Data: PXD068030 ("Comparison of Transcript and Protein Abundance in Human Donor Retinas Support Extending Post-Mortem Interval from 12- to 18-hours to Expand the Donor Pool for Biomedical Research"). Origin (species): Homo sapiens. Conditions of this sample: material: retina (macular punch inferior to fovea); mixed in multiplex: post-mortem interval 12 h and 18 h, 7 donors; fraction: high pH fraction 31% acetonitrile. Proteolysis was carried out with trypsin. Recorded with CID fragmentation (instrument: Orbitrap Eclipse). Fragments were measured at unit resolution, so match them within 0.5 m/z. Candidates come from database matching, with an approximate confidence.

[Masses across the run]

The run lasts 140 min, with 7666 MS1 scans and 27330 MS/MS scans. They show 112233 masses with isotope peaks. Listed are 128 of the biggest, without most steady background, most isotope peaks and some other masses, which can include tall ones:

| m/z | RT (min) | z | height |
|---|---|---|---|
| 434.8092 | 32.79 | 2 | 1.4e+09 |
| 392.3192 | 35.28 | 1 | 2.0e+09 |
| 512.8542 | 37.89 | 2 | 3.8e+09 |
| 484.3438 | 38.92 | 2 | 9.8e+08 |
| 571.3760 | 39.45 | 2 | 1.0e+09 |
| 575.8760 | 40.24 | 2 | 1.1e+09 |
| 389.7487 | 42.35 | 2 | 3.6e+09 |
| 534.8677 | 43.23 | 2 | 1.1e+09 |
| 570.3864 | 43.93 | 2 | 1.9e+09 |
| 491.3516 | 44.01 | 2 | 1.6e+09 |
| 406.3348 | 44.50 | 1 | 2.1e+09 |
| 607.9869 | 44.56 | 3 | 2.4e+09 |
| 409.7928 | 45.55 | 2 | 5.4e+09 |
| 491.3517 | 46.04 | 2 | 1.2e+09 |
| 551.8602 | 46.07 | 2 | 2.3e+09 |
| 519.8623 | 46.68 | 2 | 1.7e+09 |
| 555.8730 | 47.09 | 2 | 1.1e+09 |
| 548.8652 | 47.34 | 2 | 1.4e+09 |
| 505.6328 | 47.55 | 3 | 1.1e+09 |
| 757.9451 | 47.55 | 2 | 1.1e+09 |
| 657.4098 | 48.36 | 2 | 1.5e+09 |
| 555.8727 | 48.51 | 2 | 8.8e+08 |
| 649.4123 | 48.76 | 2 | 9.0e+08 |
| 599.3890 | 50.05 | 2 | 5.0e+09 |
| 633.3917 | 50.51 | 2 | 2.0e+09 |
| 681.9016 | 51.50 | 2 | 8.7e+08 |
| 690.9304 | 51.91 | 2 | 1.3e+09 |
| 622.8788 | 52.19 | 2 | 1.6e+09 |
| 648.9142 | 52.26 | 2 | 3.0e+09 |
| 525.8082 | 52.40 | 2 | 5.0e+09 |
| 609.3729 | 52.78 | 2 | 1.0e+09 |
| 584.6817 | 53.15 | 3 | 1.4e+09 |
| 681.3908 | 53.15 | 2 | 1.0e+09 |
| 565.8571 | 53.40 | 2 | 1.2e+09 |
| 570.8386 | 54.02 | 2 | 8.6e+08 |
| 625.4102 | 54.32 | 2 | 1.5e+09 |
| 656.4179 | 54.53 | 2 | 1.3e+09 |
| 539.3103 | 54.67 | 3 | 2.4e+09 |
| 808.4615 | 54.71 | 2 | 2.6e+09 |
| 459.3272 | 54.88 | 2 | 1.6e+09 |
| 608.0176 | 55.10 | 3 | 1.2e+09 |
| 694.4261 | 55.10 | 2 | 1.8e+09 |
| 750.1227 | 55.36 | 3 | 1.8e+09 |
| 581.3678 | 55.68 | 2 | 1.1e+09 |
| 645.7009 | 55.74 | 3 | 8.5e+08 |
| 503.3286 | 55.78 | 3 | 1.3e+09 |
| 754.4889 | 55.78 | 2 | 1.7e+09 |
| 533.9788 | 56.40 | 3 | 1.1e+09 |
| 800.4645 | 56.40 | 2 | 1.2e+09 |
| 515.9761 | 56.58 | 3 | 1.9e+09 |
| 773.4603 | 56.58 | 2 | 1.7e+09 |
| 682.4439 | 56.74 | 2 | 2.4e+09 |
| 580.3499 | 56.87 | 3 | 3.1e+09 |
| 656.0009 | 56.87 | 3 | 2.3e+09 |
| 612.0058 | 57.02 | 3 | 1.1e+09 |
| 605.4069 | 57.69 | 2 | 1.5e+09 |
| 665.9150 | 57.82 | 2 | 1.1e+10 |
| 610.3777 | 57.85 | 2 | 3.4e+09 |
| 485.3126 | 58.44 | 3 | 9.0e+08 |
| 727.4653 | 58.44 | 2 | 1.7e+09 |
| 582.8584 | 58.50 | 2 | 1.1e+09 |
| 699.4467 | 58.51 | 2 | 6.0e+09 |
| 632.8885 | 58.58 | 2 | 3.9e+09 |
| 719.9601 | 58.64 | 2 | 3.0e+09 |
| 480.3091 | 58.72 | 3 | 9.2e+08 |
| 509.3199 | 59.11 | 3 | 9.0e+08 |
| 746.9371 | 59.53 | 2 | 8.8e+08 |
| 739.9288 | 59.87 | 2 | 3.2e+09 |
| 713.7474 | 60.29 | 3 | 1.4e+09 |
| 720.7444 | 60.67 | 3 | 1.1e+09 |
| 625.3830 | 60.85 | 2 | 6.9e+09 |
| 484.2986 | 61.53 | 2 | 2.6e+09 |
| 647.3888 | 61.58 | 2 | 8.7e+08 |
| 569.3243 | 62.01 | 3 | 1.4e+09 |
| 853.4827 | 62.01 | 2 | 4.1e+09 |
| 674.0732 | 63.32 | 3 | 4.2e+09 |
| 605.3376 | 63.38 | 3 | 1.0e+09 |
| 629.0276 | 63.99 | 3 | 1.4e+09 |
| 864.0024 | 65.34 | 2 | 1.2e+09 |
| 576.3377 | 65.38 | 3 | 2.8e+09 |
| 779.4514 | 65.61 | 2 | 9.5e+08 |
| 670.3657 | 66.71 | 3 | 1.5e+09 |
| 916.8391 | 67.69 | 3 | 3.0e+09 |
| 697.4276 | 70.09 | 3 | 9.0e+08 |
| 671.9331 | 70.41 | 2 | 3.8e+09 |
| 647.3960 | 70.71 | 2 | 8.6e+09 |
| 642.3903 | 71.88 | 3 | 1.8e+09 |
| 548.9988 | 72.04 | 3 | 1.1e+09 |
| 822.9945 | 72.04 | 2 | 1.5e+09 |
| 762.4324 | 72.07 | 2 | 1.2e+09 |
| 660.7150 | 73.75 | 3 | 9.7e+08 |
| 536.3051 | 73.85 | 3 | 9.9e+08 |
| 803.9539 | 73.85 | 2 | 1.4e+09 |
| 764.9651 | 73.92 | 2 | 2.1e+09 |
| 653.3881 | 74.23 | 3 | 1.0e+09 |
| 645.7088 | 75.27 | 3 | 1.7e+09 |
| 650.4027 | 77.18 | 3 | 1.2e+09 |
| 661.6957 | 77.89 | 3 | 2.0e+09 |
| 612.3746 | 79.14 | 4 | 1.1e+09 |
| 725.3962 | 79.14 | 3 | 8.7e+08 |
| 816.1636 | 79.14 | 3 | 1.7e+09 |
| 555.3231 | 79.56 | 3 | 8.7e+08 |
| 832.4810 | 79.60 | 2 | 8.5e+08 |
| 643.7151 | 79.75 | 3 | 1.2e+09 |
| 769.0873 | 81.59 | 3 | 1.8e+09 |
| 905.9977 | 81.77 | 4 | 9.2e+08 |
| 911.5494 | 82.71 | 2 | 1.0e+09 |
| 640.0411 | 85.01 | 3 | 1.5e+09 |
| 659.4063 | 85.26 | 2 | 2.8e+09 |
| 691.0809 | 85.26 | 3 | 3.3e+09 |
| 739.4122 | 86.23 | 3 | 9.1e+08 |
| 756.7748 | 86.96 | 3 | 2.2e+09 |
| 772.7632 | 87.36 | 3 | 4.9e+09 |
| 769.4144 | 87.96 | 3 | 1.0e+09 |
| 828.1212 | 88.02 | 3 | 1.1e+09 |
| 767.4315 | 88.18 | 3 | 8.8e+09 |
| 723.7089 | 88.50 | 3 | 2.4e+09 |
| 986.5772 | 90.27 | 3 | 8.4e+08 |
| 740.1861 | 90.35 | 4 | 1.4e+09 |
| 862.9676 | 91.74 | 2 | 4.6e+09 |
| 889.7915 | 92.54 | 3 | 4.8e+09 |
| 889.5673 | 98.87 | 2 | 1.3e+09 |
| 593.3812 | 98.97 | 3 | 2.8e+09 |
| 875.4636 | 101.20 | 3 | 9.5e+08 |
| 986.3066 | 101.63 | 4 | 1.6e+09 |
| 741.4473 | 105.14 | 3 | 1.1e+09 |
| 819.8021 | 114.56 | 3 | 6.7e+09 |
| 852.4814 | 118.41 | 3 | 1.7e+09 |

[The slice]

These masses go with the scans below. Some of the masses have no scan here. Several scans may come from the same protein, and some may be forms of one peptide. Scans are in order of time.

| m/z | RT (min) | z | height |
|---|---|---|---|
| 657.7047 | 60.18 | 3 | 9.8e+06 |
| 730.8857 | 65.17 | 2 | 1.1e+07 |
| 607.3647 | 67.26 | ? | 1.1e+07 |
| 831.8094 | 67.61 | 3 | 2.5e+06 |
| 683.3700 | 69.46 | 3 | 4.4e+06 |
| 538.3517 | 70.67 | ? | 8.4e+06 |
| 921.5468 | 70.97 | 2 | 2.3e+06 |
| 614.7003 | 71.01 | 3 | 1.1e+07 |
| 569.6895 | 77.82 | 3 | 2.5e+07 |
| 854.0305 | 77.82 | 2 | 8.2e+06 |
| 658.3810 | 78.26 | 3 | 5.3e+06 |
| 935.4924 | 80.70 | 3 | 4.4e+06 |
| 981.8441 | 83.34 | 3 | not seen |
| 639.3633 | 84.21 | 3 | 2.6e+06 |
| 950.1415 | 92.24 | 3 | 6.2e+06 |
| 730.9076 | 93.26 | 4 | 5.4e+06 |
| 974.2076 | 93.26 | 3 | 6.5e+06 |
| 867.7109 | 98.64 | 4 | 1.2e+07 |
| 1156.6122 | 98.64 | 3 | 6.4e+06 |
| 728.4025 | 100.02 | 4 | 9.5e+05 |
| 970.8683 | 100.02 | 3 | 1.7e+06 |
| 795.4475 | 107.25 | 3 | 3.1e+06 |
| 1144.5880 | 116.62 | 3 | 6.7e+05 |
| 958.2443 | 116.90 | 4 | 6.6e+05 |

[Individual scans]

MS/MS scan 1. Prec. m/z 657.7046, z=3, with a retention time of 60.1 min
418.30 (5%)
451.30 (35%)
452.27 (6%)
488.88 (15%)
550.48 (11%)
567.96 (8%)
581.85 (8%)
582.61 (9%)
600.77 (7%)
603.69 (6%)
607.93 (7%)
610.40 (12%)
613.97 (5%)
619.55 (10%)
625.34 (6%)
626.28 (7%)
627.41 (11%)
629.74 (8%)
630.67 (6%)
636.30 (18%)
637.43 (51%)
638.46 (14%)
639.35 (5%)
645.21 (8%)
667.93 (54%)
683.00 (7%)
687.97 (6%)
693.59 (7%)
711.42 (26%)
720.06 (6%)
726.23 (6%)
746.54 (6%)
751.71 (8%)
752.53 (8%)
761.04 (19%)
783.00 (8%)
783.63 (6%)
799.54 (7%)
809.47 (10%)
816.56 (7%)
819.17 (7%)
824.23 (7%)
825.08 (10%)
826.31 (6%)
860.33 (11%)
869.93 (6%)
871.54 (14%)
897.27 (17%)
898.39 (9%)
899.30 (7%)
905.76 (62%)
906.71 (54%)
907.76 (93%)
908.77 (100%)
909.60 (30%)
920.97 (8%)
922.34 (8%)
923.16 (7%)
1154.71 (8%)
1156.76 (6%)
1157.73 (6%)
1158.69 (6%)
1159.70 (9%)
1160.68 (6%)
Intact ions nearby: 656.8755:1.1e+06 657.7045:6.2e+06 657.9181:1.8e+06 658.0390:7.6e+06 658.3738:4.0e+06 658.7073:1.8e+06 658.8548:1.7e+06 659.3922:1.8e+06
Interpretation: [+304.2071]-RELIC[+57.0215]WGDSVK[+304.2071]
How sure: 99%
Assignments: 667.93 b8 2+, 637.43 y3, 451.30 y1, 711.42 b9 2+, 761.04 b10 2+, 488.88 b5 2+, 638.46 y3 isotope, 610.40 b7 2+, 550.48 y2, 809.47 y5, 619.55 y3-H2O, 752.53 y4, 581.85 b6 2+, 799.54 b4-NH3, 816.56 b4, 452.27 y1 isotope

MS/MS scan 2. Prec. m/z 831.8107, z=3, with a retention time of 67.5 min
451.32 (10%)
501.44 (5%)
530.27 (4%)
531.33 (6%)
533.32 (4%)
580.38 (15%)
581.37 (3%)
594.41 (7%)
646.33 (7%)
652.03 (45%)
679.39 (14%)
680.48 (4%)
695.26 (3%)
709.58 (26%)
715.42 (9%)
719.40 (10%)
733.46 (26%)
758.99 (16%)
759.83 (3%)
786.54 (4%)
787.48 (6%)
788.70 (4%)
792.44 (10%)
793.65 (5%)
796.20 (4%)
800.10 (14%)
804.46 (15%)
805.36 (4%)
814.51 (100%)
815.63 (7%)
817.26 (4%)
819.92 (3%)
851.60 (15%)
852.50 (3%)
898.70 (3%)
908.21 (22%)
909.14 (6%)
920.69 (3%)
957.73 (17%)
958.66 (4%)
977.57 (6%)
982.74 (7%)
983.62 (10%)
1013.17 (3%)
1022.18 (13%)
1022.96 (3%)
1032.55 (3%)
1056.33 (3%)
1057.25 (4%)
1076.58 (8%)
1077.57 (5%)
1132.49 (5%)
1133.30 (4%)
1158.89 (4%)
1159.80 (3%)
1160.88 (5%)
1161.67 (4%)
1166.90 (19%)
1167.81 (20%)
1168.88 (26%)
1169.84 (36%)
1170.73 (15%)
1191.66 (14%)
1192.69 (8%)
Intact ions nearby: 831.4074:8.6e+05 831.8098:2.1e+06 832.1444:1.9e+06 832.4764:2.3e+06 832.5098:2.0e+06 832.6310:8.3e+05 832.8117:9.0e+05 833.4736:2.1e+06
Interpretation: [+304.2071]-K[+304.2071]YTWN[+0.9840]DVGQLVEK[+304.2071]
How sure: 98%
Assignments: 652.03 b5 2+, 709.58 b6 2+ or a1, 908.21 b10 2+, 957.73 b11 2+, 758.99 b7 2+, 851.60 b9 2+, 580.38 y2, 1191.66 y8, 679.39 y3, 1022.18 b12 2+, 451.32 y1, 983.62 b3-H2O, 792.44 y4, 1076.58 y7, 1192.69 y8 isotope, 977.57 y6, 787.48 b8 2+, 1077.57 y7 isotope, 680.48 y3 isotope, 920.69 y5, 581.37 y2 isotope

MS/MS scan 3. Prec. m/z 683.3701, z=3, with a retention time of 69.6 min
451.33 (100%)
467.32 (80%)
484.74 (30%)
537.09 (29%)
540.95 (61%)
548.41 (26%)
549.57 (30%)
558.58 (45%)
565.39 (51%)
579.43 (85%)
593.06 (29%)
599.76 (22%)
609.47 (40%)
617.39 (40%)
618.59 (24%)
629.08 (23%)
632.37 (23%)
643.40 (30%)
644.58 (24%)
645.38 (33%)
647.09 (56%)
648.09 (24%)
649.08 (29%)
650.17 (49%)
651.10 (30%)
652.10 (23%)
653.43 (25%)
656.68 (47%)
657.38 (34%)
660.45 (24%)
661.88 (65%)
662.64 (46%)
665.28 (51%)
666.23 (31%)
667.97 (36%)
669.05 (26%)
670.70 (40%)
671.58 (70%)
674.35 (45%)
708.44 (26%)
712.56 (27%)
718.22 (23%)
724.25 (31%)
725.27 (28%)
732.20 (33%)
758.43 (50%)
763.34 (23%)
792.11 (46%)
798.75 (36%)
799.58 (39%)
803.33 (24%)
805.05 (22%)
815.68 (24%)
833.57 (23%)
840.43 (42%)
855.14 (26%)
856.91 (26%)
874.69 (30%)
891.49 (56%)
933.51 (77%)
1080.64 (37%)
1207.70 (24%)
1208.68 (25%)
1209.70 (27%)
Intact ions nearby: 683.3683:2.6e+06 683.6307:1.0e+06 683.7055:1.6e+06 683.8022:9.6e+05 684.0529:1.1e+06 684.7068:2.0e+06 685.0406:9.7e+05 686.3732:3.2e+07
Interpretation: [+304.2071]-ILTSDVFQDC[+57.0215]NK[+304.2071]
How sure: 99%
Assignments: 451.33 y1, 467.32 b6 2+, 933.51 b6, 540.95 b7 2+, 565.39 y2, 665.28 y8 2+, 558.58 y6 2+, 840.43 y4, 799.58 b11 2+, 1080.64 b7, 653.43 b9-H2O 2+, 1208.68 b8, 632.37 b3

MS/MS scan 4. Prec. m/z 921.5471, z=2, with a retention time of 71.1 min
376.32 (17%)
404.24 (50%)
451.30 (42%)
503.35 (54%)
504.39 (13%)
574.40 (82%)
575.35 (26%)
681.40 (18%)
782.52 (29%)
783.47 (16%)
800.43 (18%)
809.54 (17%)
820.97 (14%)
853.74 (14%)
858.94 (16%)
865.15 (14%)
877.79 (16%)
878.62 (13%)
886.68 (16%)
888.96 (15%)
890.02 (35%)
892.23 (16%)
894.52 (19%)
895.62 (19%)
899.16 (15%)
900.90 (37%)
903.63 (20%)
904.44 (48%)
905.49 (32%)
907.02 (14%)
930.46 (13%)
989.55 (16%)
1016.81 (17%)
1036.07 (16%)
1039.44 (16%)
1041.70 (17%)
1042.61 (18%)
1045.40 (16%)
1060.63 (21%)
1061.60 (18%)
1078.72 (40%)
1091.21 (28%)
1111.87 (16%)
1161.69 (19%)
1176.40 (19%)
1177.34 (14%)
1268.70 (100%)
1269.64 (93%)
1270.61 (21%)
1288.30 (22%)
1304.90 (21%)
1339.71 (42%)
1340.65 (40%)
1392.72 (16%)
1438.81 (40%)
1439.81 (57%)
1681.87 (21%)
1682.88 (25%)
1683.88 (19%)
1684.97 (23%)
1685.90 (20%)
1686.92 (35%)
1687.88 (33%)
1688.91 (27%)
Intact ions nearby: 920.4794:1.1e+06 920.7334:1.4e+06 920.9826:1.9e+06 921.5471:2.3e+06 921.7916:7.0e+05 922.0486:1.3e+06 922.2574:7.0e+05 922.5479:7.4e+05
Interpretation: [+304.2071]-VVAPELFTTEK[+304.2071]
How sure: 98%
Assignments: 1268.70 y8, 1269.64 y8 isotope, 574.40 b3, 503.35 b2, 404.24 b1, 1339.71 y9, 451.30 y1, 1438.81 y10, 1340.65 y9 isotope, 782.52 y4 or b5-H2O, 575.35 b3 isotope, 1060.63 b7, 1161.69 b8, 681.40 y3, 1042.61 y6, 800.43 b5, 376.32 a1, 504.39 b2 isotope

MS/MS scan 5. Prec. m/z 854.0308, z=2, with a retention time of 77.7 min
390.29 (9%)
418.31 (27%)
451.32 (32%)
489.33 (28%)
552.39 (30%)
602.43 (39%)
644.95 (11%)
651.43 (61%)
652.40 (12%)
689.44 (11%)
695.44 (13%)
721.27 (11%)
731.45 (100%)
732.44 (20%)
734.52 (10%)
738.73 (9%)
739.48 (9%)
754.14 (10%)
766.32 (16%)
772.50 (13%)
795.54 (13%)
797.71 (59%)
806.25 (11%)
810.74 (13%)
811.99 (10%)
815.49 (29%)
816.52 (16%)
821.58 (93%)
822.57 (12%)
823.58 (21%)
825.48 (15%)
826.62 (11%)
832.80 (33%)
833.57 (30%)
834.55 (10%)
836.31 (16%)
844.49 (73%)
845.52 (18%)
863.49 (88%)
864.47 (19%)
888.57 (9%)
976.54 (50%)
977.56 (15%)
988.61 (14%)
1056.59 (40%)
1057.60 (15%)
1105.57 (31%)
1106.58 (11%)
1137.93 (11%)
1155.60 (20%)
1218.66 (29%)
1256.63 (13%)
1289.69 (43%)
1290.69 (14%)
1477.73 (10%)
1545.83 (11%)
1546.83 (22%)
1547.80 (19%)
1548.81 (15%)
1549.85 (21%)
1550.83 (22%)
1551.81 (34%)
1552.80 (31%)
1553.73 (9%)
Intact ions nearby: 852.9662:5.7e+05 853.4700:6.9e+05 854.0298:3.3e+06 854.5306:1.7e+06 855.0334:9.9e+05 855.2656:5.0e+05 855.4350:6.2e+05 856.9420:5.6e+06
Interpretation: [+304.2071]-LALELPDVTK[+304.2071]
How sure: 99%
Assignments: 731.45 b4, 863.49 y5, 844.49 b5, 651.43 y3, 976.54 y6, 1289.69 y9, 1056.59 b7, 602.43 b3, 451.32 y1, 1105.57 y7, 552.39 y2, 1218.66 y8, 489.33 b2, 418.31 b1, 1155.60 b8, 732.44 b4 isotope, 864.47 y5 isotope, 845.52 b5 isotope, 766.32 y4, 1057.60 b7 isotope, 977.56 y6 isotope, 1290.69 y9 isotope, 1256.63 b9, 652.40 y3 isotope, 1106.58 y7 isotope, 390.29 a1

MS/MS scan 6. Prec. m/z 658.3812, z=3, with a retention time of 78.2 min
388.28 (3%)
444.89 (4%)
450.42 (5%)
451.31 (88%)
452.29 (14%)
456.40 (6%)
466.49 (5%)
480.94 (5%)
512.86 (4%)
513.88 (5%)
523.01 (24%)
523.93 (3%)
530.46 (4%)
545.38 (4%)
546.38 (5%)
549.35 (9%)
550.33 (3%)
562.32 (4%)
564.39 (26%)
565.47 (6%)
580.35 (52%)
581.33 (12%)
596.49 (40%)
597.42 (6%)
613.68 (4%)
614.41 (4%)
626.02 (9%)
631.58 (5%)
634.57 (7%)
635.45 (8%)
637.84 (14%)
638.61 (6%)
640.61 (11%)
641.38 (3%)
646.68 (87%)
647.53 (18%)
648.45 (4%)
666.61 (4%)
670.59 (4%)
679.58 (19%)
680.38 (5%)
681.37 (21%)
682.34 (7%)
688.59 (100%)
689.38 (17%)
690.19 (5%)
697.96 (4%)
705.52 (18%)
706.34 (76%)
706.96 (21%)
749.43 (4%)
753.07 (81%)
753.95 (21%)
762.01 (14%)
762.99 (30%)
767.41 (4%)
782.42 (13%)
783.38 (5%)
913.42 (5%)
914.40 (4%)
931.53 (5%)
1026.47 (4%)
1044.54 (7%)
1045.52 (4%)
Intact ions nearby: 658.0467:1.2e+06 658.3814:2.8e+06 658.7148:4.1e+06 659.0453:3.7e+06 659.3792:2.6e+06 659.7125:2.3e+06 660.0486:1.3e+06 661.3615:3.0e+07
Relative to scan 4, the neutral mass is about 131.04 Da heavier. The peaks in common include that scan's y1 and y3. Shifted by that mass: that scan's b3 to 705.52 (b4 here), b5 to 931.53 (b6 here).
Interpretation: [+304.2071]-MVVAPELFTTEK[+304.2071]
How sure: 99%
Assignments: 688.59 b10-H2O 2+, 451.31 y1, 646.68 b9 2+, 753.07 b11-H2O 2+, 580.35 y2, 596.49 b8 2+, 523.01 b7 2+, 681.37 y3, 705.52 b4, 637.84 b9-H2O 2+, 452.29 y1 isotope, 762.01 b11 2+, 782.42 y4, 581.33 y2 isotope, 626.02 y8-H2O 2+, 1044.54 b7, 682.34 y3 isotope, 931.53 b6, 783.38 y4 isotope, 562.32 y2-H2O, 1045.52 b7 isotope

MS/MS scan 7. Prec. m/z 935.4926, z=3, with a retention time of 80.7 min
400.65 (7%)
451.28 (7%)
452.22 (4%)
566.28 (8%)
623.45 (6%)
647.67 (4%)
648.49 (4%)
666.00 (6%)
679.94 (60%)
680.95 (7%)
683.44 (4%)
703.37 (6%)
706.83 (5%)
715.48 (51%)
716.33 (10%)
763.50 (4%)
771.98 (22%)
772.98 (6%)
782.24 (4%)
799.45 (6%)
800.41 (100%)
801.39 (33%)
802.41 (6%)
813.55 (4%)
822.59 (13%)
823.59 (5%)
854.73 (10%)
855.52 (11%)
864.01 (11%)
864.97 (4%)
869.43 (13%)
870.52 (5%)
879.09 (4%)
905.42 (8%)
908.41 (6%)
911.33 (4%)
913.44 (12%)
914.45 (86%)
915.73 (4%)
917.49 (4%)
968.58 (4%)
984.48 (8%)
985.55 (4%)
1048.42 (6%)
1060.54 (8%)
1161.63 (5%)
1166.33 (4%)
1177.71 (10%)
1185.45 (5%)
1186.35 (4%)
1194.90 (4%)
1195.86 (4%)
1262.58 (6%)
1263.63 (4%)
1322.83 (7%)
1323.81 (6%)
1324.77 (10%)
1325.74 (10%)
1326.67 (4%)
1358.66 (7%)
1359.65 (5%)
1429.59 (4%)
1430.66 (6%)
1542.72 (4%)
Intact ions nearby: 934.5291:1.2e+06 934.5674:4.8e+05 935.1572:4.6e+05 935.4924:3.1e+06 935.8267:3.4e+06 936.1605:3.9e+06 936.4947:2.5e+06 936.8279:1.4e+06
Interpretation: [+304.2071]-FGC[+57.0215]TVDM[+15.9949]NIALTTFIPHDK[+304.2071]
How sure: 99%
Assignments: 800.41 y4, 679.94 b9 2+, 715.48 b10 2+, 801.39 y4 isotope, 771.98 b11 2+, 822.59 b12 2+, 869.43 b5, 913.44 y5, 864.01 b13-H2O 2+, 1177.71 b18 2+, 566.28 y2, 1060.54 y6, 984.48 b6, 400.65 y4 2+, 451.28 y1, 1358.66 b9, 703.37 y3, 1262.58 y8, 870.52 b5 isotope, 1359.65 b9 isotope, 1161.63 y7, 1542.72 b11, 1263.63 y8 isotope, 1429.59 b10, 968.58 y14 2+, 985.55 b6 isotope

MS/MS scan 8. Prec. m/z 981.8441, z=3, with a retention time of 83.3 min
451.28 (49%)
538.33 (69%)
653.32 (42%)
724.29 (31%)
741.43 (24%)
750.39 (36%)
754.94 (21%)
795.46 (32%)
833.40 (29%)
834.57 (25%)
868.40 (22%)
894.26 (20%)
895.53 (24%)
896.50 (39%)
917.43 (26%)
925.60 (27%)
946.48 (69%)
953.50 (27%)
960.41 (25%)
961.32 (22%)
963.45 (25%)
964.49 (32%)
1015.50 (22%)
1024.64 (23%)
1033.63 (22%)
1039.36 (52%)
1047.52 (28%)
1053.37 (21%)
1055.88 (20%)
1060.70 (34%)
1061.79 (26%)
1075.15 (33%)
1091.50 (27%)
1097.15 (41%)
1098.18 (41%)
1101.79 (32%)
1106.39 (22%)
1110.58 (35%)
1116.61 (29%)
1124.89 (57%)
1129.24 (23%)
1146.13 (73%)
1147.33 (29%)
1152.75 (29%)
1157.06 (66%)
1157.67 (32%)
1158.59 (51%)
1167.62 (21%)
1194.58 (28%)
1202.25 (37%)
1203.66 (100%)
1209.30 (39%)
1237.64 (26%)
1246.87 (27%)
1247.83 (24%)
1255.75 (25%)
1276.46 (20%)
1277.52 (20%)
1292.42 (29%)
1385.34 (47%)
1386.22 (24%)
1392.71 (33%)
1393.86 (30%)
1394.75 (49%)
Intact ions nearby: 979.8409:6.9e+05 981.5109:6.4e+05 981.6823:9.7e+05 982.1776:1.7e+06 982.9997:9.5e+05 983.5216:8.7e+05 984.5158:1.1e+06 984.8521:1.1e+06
Interpretation: [+304.2071]-EWNVIC[+57.0215]ITDVVYNHTAAN[+0.9840]SK[+304.2071]
How sure: 99%
Assignments: 1203.66 b18 2+, 1146.13 b17 2+, 946.48 b5, 538.33 y2, 451.28 y1, 653.32 y3, 896.50 y6, 1110.58 b16 2+, 1075.15 b15 2+, 795.46 y5, 724.29 y4, 833.40 b4, 1194.58 b18-H2O 2+, 1255.75 y19 2+, 1024.64 b14 2+, 1015.50 y7-H2O or b14-H2O 2+, 1106.39 b6, 1033.63 y7, 754.94 y11 2+, 1055.88 y16 2+

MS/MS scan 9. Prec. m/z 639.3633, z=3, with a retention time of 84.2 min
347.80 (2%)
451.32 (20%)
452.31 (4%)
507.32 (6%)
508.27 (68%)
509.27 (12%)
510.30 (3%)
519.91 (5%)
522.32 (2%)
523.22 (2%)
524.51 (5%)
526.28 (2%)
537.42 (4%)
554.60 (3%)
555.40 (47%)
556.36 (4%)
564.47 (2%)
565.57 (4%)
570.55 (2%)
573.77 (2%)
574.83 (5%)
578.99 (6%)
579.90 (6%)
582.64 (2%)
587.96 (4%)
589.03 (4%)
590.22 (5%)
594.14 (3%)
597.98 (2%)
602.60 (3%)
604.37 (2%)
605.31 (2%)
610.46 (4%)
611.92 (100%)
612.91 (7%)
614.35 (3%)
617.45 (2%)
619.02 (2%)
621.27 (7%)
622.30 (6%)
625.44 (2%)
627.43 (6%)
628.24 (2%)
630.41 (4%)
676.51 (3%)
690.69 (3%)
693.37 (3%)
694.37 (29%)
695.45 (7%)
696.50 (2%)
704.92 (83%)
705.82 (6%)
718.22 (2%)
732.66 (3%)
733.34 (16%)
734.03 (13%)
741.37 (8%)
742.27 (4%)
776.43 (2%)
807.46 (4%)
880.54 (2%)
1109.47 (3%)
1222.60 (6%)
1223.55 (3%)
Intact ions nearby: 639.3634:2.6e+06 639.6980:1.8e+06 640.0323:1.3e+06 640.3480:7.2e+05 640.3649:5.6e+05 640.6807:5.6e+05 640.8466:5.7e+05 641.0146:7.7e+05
Interpretation: [+304.2071]-AEGFTVEALWGK[+304.2071]
How sure: 90%
Assignments: 611.92 b9 2+, 704.92 b10 2+, 508.27 y2, 555.40 b8 2+, 694.37 y3, 451.32 y1, 733.34 b11 2+, 509.27 y2 isotope, 695.45 y3 isotope, 1222.60 b9, 452.31 y1 isotope, 807.46 y4, 1223.55 b9 isotope, 1109.47 b8, 604.37 y8 2+

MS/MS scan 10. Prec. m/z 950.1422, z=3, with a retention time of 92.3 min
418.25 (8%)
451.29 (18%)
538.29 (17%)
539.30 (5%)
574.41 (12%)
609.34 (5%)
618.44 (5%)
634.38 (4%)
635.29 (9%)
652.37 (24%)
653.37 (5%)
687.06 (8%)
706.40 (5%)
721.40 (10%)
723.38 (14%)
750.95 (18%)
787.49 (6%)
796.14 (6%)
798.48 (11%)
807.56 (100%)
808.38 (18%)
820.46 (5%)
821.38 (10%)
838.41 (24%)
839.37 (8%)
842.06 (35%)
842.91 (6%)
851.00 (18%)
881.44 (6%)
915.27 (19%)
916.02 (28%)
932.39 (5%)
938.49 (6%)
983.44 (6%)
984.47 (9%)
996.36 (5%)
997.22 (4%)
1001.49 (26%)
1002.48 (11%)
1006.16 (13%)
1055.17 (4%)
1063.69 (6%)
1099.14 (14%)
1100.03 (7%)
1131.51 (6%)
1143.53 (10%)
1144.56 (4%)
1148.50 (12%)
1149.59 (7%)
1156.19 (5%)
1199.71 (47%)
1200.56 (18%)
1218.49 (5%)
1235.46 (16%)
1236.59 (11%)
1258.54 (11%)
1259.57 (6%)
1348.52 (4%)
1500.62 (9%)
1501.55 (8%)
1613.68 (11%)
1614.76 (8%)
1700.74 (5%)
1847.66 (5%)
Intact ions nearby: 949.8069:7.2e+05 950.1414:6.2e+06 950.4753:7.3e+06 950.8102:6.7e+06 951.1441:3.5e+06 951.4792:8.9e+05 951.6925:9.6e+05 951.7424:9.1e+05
Interpretation: [+304.2071]-IGVFC[+57.0215]DFDGGQLSFYDANSK[+304.2071]
How sure: 99%
Assignments: 807.56 b12 2+, 1199.71 b19 2+, 842.06 b13-H2O 2+, 1001.49 y6, 652.37 y3, 838.41 y5, 851.00 b13 2+, 750.95 b11 2+, 451.29 y1, 538.29 y2, 1235.46 y8, 723.38 y4, 1099.14 b17 2+, 1006.16 b15 2+, 574.41 b3, 1148.50 y7, 1613.68 b12, 1258.54 b8, 798.48 b12-H2O 2+, 1236.59 y8 isotope, 1002.48 y6 isotope, 1143.53 b7, 721.40 b4, 821.38 y5-NH3, 1500.62 b11, 984.47 y15 2+ or y6-NH3, 635.29 y3-NH3, 839.37 y5 isotope, 1614.76 b12 isotope, 418.25 b1, 687.06 b10 2+, 1501.55 b11 isotope, 1149.59 y7 isotope, 983.44 y6-H2O, 881.44 b5, 1259.57 b8 isotope, 796.14 y12 2+, 1063.69 b16 2+, 1131.51 y7-NH3, 653.37 y3 isotope, 1700.74 b13, 1218.49 y8-NH3, 820.46 y5-H2O, 618.44 y8 2+, 706.40 y4-NH3, 539.30 y2 isotope, 1156.19 b18 2+, 996.36 b6, 634.38 y3-H2O, 1348.52 y9, 1144.56 b7 isotope

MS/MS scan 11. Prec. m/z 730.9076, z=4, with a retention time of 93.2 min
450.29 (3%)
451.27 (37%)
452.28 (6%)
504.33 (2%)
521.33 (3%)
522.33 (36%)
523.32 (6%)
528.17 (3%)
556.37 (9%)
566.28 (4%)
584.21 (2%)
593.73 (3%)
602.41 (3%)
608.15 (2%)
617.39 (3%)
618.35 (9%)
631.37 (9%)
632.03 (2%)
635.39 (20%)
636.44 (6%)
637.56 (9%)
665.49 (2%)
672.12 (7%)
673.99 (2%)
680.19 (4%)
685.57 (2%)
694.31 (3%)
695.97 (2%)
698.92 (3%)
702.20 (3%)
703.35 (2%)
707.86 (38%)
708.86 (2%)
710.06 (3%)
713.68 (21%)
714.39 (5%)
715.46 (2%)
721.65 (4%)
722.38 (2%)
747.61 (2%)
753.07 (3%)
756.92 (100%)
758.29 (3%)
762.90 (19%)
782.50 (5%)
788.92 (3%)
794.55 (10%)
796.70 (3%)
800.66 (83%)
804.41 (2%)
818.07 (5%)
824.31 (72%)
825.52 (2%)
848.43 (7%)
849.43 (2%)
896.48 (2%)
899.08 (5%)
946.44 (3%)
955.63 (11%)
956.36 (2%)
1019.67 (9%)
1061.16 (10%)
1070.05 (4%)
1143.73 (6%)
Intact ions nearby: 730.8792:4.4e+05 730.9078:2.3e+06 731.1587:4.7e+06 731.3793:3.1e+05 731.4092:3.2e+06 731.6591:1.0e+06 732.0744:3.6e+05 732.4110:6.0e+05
Interpretation: [+304.2071]-VGADN[+0.9840]HVLPLDC[+57.0215]VTLQTFLAK[+304.2071]
How sure: 85%
Assignments: 800.66 y11 2+, 451.27 y1, 522.33 y2, 635.39 y3, 955.63 b15 2+, 1061.16 b17-H2O 2+, 556.37 b8 2+, 618.35 y3-NH3, 1019.67 b16 2+, 1143.73 b18 2+, 523.32 y2 isotope, 452.28 y1 isotope, 636.44 y3 isotope, 782.50 y4, 1070.05 b17 2+

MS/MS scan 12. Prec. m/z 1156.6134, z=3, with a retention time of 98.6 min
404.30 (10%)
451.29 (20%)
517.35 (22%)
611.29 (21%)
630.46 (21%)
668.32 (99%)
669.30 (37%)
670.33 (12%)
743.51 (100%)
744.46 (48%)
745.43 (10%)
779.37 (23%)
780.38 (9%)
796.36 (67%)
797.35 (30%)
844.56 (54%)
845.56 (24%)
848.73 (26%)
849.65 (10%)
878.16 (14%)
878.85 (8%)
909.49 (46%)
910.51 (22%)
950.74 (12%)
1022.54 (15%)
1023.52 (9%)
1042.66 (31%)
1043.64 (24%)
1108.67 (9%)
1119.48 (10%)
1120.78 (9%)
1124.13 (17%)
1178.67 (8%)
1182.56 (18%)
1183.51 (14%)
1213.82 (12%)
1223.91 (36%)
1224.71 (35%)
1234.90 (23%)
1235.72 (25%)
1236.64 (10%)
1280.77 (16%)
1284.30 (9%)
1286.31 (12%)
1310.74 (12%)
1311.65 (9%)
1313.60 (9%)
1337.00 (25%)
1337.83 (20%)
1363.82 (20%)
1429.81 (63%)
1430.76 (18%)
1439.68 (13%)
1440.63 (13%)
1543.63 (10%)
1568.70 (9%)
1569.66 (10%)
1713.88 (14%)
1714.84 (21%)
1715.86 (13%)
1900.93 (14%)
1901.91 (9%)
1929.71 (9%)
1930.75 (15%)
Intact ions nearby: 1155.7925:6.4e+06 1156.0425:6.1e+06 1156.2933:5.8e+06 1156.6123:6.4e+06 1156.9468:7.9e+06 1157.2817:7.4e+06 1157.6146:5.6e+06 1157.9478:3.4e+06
Interpretation: [+304.2071]-VILITPTPLC[+57.0215]ETAWEEQC[+57.0215]IIQGC[+57.0215]K[+304.2071]
How sure: 99%
Assignments: 743.51 b4, 668.32 y3, 796.36 y4, 844.56 b5, 744.46 b4 isotope, 909.49 y5, 669.30 y3 isotope, 1223.91 b18 2+, 1042.66 b7, 797.35 y4 isotope, 1337.00 b20 2+, 1043.64 b7 isotope, 845.56 b5 isotope, 779.37 y4-NH3, 910.51 y5 isotope, 517.35 b2, 611.29 y2, 630.46 b3, 451.29 y1, 1182.56 y7, 1022.54 y6, 1713.88 b13, 1183.51 y7 isotope, 878.16 y11 2+, 1440.63 y9 isotope, 1439.68 y9, 1310.74 y8, 1213.82 y17 2+, 950.74 b14 2+, 1569.66 y10 isotope, 404.30 b1, 1023.52 y6 isotope, 1108.67 y15 2+, 780.38 y4-NH3 isotope, 1568.70 y10, 1311.65 y8 isotope

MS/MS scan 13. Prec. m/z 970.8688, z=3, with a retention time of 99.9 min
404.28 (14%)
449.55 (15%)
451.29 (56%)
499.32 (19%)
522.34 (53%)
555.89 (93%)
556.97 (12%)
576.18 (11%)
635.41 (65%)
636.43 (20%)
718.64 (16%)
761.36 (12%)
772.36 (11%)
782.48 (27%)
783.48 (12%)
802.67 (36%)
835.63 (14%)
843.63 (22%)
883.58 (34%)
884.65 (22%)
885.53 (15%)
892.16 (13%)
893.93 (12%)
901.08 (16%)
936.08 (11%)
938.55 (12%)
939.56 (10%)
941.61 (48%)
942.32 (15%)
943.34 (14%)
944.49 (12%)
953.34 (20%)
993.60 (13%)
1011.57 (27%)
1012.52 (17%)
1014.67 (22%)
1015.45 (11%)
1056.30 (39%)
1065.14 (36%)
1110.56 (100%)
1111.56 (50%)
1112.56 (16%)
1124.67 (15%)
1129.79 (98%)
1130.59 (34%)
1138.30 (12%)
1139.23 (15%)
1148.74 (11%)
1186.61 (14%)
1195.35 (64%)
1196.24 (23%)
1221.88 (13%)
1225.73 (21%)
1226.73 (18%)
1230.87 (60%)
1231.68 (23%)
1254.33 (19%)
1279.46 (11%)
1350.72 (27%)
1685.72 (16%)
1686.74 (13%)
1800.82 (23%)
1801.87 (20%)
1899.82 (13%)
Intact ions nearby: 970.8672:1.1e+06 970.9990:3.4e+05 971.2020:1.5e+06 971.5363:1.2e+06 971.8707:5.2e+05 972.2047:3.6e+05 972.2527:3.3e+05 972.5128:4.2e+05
Relative to scan 11, the neutral mass is about 10.02 Da lighter. The peaks in common include scan 11's b8 2+, y1, y2, y3 and y4. Shifted by that mass, divided by the ion's charge: scan 11's b16 2+ to 1014.67, b17 2+ to 1065.14.
Interpretation: [+304.2071]-VGADNHVLPLDC[+47.9847]VTLQTFLAK[+304.2071]
How sure: 85%
Assignments: 1110.56 b8, 1129.79 b18-H2O 2+, 555.89 b8 2+, 635.41 y3, 1195.35 b19 2+, 1230.87 b20 2+, 451.29 y1, 522.34 y2, 1111.56 b8 isotope, 941.61 b15-H2O 2+, 1056.30 b17-H2O 2+, 1065.14 b17 2+, 883.58 y5, 1011.57 y6, 782.48 y4, 1800.82 y13, 884.65 y5 isotope, 843.63 b13 2+ or y12-H2O 2+, 1014.67 b16 2+, 1225.73 y8, 1801.87 y13 isotope, 636.43 y3 isotope, 499.32 b7 2+, 1254.33 y20 2+, 1226.73 y8 isotope, 1012.52 y6 isotope, 718.64 b11 2+, 1685.72 b13, 901.08 y13 2+, 1124.67 y7, 1186.61 b19-NH3 2+ or b19-H2O 2+, 404.28 b1, 892.16 y13-H2O 2+, 993.60 y6-H2O, 1686.74 b13 isotope, 1899.82 b15, 761.36 b5, 783.48 y4 isotope, 893.93 b14 2+

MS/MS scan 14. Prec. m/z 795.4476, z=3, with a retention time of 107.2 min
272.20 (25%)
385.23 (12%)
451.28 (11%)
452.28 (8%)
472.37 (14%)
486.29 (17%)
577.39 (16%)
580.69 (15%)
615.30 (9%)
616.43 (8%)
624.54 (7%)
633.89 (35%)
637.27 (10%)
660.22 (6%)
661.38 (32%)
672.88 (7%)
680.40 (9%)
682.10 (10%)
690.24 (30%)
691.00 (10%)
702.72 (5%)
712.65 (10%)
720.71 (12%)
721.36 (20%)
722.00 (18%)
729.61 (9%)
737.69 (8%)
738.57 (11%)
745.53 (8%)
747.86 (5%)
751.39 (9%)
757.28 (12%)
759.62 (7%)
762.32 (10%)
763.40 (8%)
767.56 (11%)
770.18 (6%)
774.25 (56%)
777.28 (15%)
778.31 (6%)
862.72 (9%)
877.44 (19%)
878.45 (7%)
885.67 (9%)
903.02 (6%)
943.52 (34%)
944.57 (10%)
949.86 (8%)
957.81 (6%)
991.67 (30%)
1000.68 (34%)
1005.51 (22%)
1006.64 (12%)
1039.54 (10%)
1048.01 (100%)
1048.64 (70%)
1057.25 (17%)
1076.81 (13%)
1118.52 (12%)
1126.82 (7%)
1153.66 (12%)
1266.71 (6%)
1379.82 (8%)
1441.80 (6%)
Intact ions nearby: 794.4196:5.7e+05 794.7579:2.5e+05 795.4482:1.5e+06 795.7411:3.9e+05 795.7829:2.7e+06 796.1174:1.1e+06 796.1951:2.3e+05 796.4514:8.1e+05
Interpretation: [+304.2071]-IGWPNAPILIQDFETLPR
How sure: 99%
Assignments: 1048.01 b16-H2O 2+, 633.89 b9 2+, 1000.68 b15 2+, 943.52 b6, 661.38 b3, 991.67 b15-H2O 2+, 272.20 y2, 1005.51 y8, 721.36 y12 2+, 877.44 y7, 1057.25 b16 2+, 486.29 y4, 577.39 b8 2+, 472.37 b6 2+, 385.23 y3, 1006.64 y8 isotope, 1153.66 b8, 757.28 y13 2+, 1118.52 y9, 944.57 b6 isotope, 762.32 y6, 862.72 y15 2+, 615.30 y5, 885.67 b13 2+, 1379.82 b10, 745.53 b11-H2O 2+, 878.45 y7 isotope, 672.88 y11 2+, 1441.80 y12, 1266.71 b9, 747.86 y13-H2O 2+

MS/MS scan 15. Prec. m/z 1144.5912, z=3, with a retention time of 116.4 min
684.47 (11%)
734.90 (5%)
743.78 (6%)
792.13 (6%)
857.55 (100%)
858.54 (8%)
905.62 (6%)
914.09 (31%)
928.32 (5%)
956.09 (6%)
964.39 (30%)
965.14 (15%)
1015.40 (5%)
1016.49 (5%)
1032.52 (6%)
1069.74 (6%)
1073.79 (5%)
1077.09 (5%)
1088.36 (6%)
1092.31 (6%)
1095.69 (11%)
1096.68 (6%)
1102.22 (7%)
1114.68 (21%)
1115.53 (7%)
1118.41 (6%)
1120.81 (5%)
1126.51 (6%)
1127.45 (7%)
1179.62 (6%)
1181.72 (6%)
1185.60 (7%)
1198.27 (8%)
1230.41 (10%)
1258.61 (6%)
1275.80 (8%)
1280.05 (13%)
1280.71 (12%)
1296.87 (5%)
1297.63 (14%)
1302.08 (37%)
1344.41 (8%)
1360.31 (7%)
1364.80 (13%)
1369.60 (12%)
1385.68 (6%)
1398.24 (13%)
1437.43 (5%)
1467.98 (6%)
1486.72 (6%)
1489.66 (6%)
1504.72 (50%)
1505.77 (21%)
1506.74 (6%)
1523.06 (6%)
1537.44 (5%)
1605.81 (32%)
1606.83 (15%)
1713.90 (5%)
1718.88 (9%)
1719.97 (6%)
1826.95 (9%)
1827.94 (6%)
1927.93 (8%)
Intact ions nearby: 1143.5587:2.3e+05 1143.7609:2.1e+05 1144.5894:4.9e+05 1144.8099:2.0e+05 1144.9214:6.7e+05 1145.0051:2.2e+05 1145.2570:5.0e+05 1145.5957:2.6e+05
Interpretation: [+304.2071]-SAYC[+57.0215]AASVASLTNIITPDLFEGTAEWIAR
How sure: 90%
Assignments: 857.55 b14 2+, 1504.72 y13, 1605.81 y14, 914.09 b15 2+, 964.39 b16 2+ or y17-H2O 2+, 1114.68 b8, 1505.77 y13 isotope, 1606.83 y14 isotope, 1826.95 b15, 1718.88 y15, 1344.41 b23 2+, 1927.93 b16, 1185.60 b9, 1115.53 b8 isotope, 1385.68 b11, 1179.62 y10, 1032.52 y9, 1827.94 b15 isotope, 1719.97 y15 isotope, 1713.90 b14, 1537.44 b26 2+, 928.32 b6

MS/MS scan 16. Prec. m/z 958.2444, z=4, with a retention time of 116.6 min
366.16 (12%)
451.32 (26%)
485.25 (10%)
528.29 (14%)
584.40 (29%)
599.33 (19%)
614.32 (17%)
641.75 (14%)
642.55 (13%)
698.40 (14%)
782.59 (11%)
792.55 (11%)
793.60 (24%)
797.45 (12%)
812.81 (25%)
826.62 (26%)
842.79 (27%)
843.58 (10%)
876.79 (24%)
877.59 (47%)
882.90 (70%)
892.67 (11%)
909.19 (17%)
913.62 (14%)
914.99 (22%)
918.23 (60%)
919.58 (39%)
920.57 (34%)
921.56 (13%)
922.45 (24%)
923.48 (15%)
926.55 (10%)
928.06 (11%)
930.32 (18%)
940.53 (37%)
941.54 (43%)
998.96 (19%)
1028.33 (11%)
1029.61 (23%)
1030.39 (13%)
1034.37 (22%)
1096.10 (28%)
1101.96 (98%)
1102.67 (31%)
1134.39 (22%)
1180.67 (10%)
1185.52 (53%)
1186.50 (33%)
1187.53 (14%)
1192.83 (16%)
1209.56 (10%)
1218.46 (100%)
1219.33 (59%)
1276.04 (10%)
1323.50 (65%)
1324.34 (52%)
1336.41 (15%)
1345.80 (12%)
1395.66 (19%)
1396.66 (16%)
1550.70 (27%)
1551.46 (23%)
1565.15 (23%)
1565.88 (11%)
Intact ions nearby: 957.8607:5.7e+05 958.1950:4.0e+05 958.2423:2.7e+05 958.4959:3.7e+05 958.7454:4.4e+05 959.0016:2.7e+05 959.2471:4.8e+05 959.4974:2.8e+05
Interpretation: [+304.2071]-MYPTDDSAPLPAGTLDQPLFEVIQEAM[+15.9949]QK[+304.2071]
How sure: 90%
Assignments: 1218.46 y19 2+ or b20 2+, 1323.50 y21 2+, 918.23 b15 2+, 1185.52 b8, 1186.50 b8 isotope, 451.32 y1, 1134.39 y17 2+, 599.33 b2, 998.96 y14 2+, 1395.66 y9 or b10, 909.19 b15-H2O 2+, 698.40 y9 2+ or b10 2+, 797.45 y4 or b4, 926.55 y5

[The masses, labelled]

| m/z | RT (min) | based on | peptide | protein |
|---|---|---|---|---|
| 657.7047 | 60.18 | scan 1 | [+304.2071]-RELIC[+57.0215]WGDSVK[+304.2071] | AGL |
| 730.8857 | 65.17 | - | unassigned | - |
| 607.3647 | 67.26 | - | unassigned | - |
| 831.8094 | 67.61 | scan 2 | [+304.2071]-K[+304.2071]YTWN[+0.9840]DVGQLVEK[+304.2071] | AGL |
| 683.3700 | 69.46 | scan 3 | [+304.2071]-ILTSDVFQDC[+57.0215]NK[+304.2071] | VWF |
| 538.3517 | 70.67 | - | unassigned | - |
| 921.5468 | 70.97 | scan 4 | [+304.2071]-VVAPELFTTEK[+304.2071] | AGL |
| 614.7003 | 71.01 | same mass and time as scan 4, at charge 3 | [+304.2071]-VVAPELFTTEK[+304.2071] | AGL |
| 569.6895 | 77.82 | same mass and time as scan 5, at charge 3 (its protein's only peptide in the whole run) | [+304.2071]-LALELPDVTK[+304.2071] | RMDN3 (rests on one peptide) |
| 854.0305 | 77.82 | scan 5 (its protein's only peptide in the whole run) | [+304.2071]-LALELPDVTK[+304.2071] | RMDN3 (rests on one peptide) |
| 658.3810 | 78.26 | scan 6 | [+304.2071]-MVVAPELFTTEK[+304.2071] | AGL |
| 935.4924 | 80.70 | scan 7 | [+304.2071]-FGC[+57.0215]TVDM[+15.9949]NIALTTFIPHDK[+304.2071] | AGL |
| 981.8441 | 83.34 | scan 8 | [+304.2071]-EWNVIC[+57.0215]ITDVVYNHTAAN[+0.9840]SK[+304.2071] | AGL |
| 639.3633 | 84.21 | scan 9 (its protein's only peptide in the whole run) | [+304.2071]-AEGFTVEALWGK[+304.2071] | GFOD2 (rests on one peptide) |
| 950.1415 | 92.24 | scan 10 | [+304.2071]-IGVFC[+57.0215]DFDGGQLSFYDANSK[+304.2071] | FSD1L |
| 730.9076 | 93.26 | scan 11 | [+304.2071]-VGADN[+0.9840]HVLPLDC[+57.0215]VTLQTFLAK[+304.2071] | AGL |
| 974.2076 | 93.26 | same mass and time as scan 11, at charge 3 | [+304.2071]-VGADN[+0.9840]HVLPLDC[+57.0215]VTLQTFLAK[+304.2071] | AGL |
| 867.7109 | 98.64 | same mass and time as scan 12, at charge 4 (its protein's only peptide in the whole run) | [+304.2071]-VILITPTPLC[+57.0215]ETAWEEQC[+57.0215]IIQGC[+57.0215]K[+304.2071] | IAH1 (rests on one peptide) |
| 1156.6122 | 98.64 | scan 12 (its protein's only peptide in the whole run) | [+304.2071]-VILITPTPLC[+57.0215]ETAWEEQC[+57.0215]IIQGC[+57.0215]K[+304.2071] | IAH1 (rests on one peptide) |
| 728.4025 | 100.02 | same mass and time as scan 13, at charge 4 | [+304.2071]-VGADNHVLPLDC[+47.9847]VTLQTFLAK[+304.2071] | AGL |
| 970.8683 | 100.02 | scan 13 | [+304.2071]-VGADNHVLPLDC[+47.9847]VTLQTFLAK[+304.2071] | AGL |
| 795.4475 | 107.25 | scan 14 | [+304.2071]-IGWPNAPILIQDFETLPR | VWF |
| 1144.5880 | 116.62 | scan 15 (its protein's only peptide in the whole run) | [+304.2071]-SAYC[+57.0215]AASVASLTNIITPDLFEGTAEWIAR | FNTB (rests on one peptide) |
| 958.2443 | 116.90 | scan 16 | [+304.2071]-MYPTDDSAPLPAGTLDQPLFEVIQEAM[+15.9949]QK[+304.2071] | AGL |

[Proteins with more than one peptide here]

- Scans 1, 2, 4, 6, 7, 8, 11, 13 and 16: 8 peptides of Glycogen debranching enzyme (AGL, P35573). These scans cover residues 115-135, 191-203, 207-226, 344-362, 482-492, 1182-1210 and 1385-1396 of its 1532 residues.
- Scans 3 and 14: 2 peptides of von Willebrand factor (VWF, P04275). These scans cover residues 1062-1073 and 1642-1659 of its 2813 residues.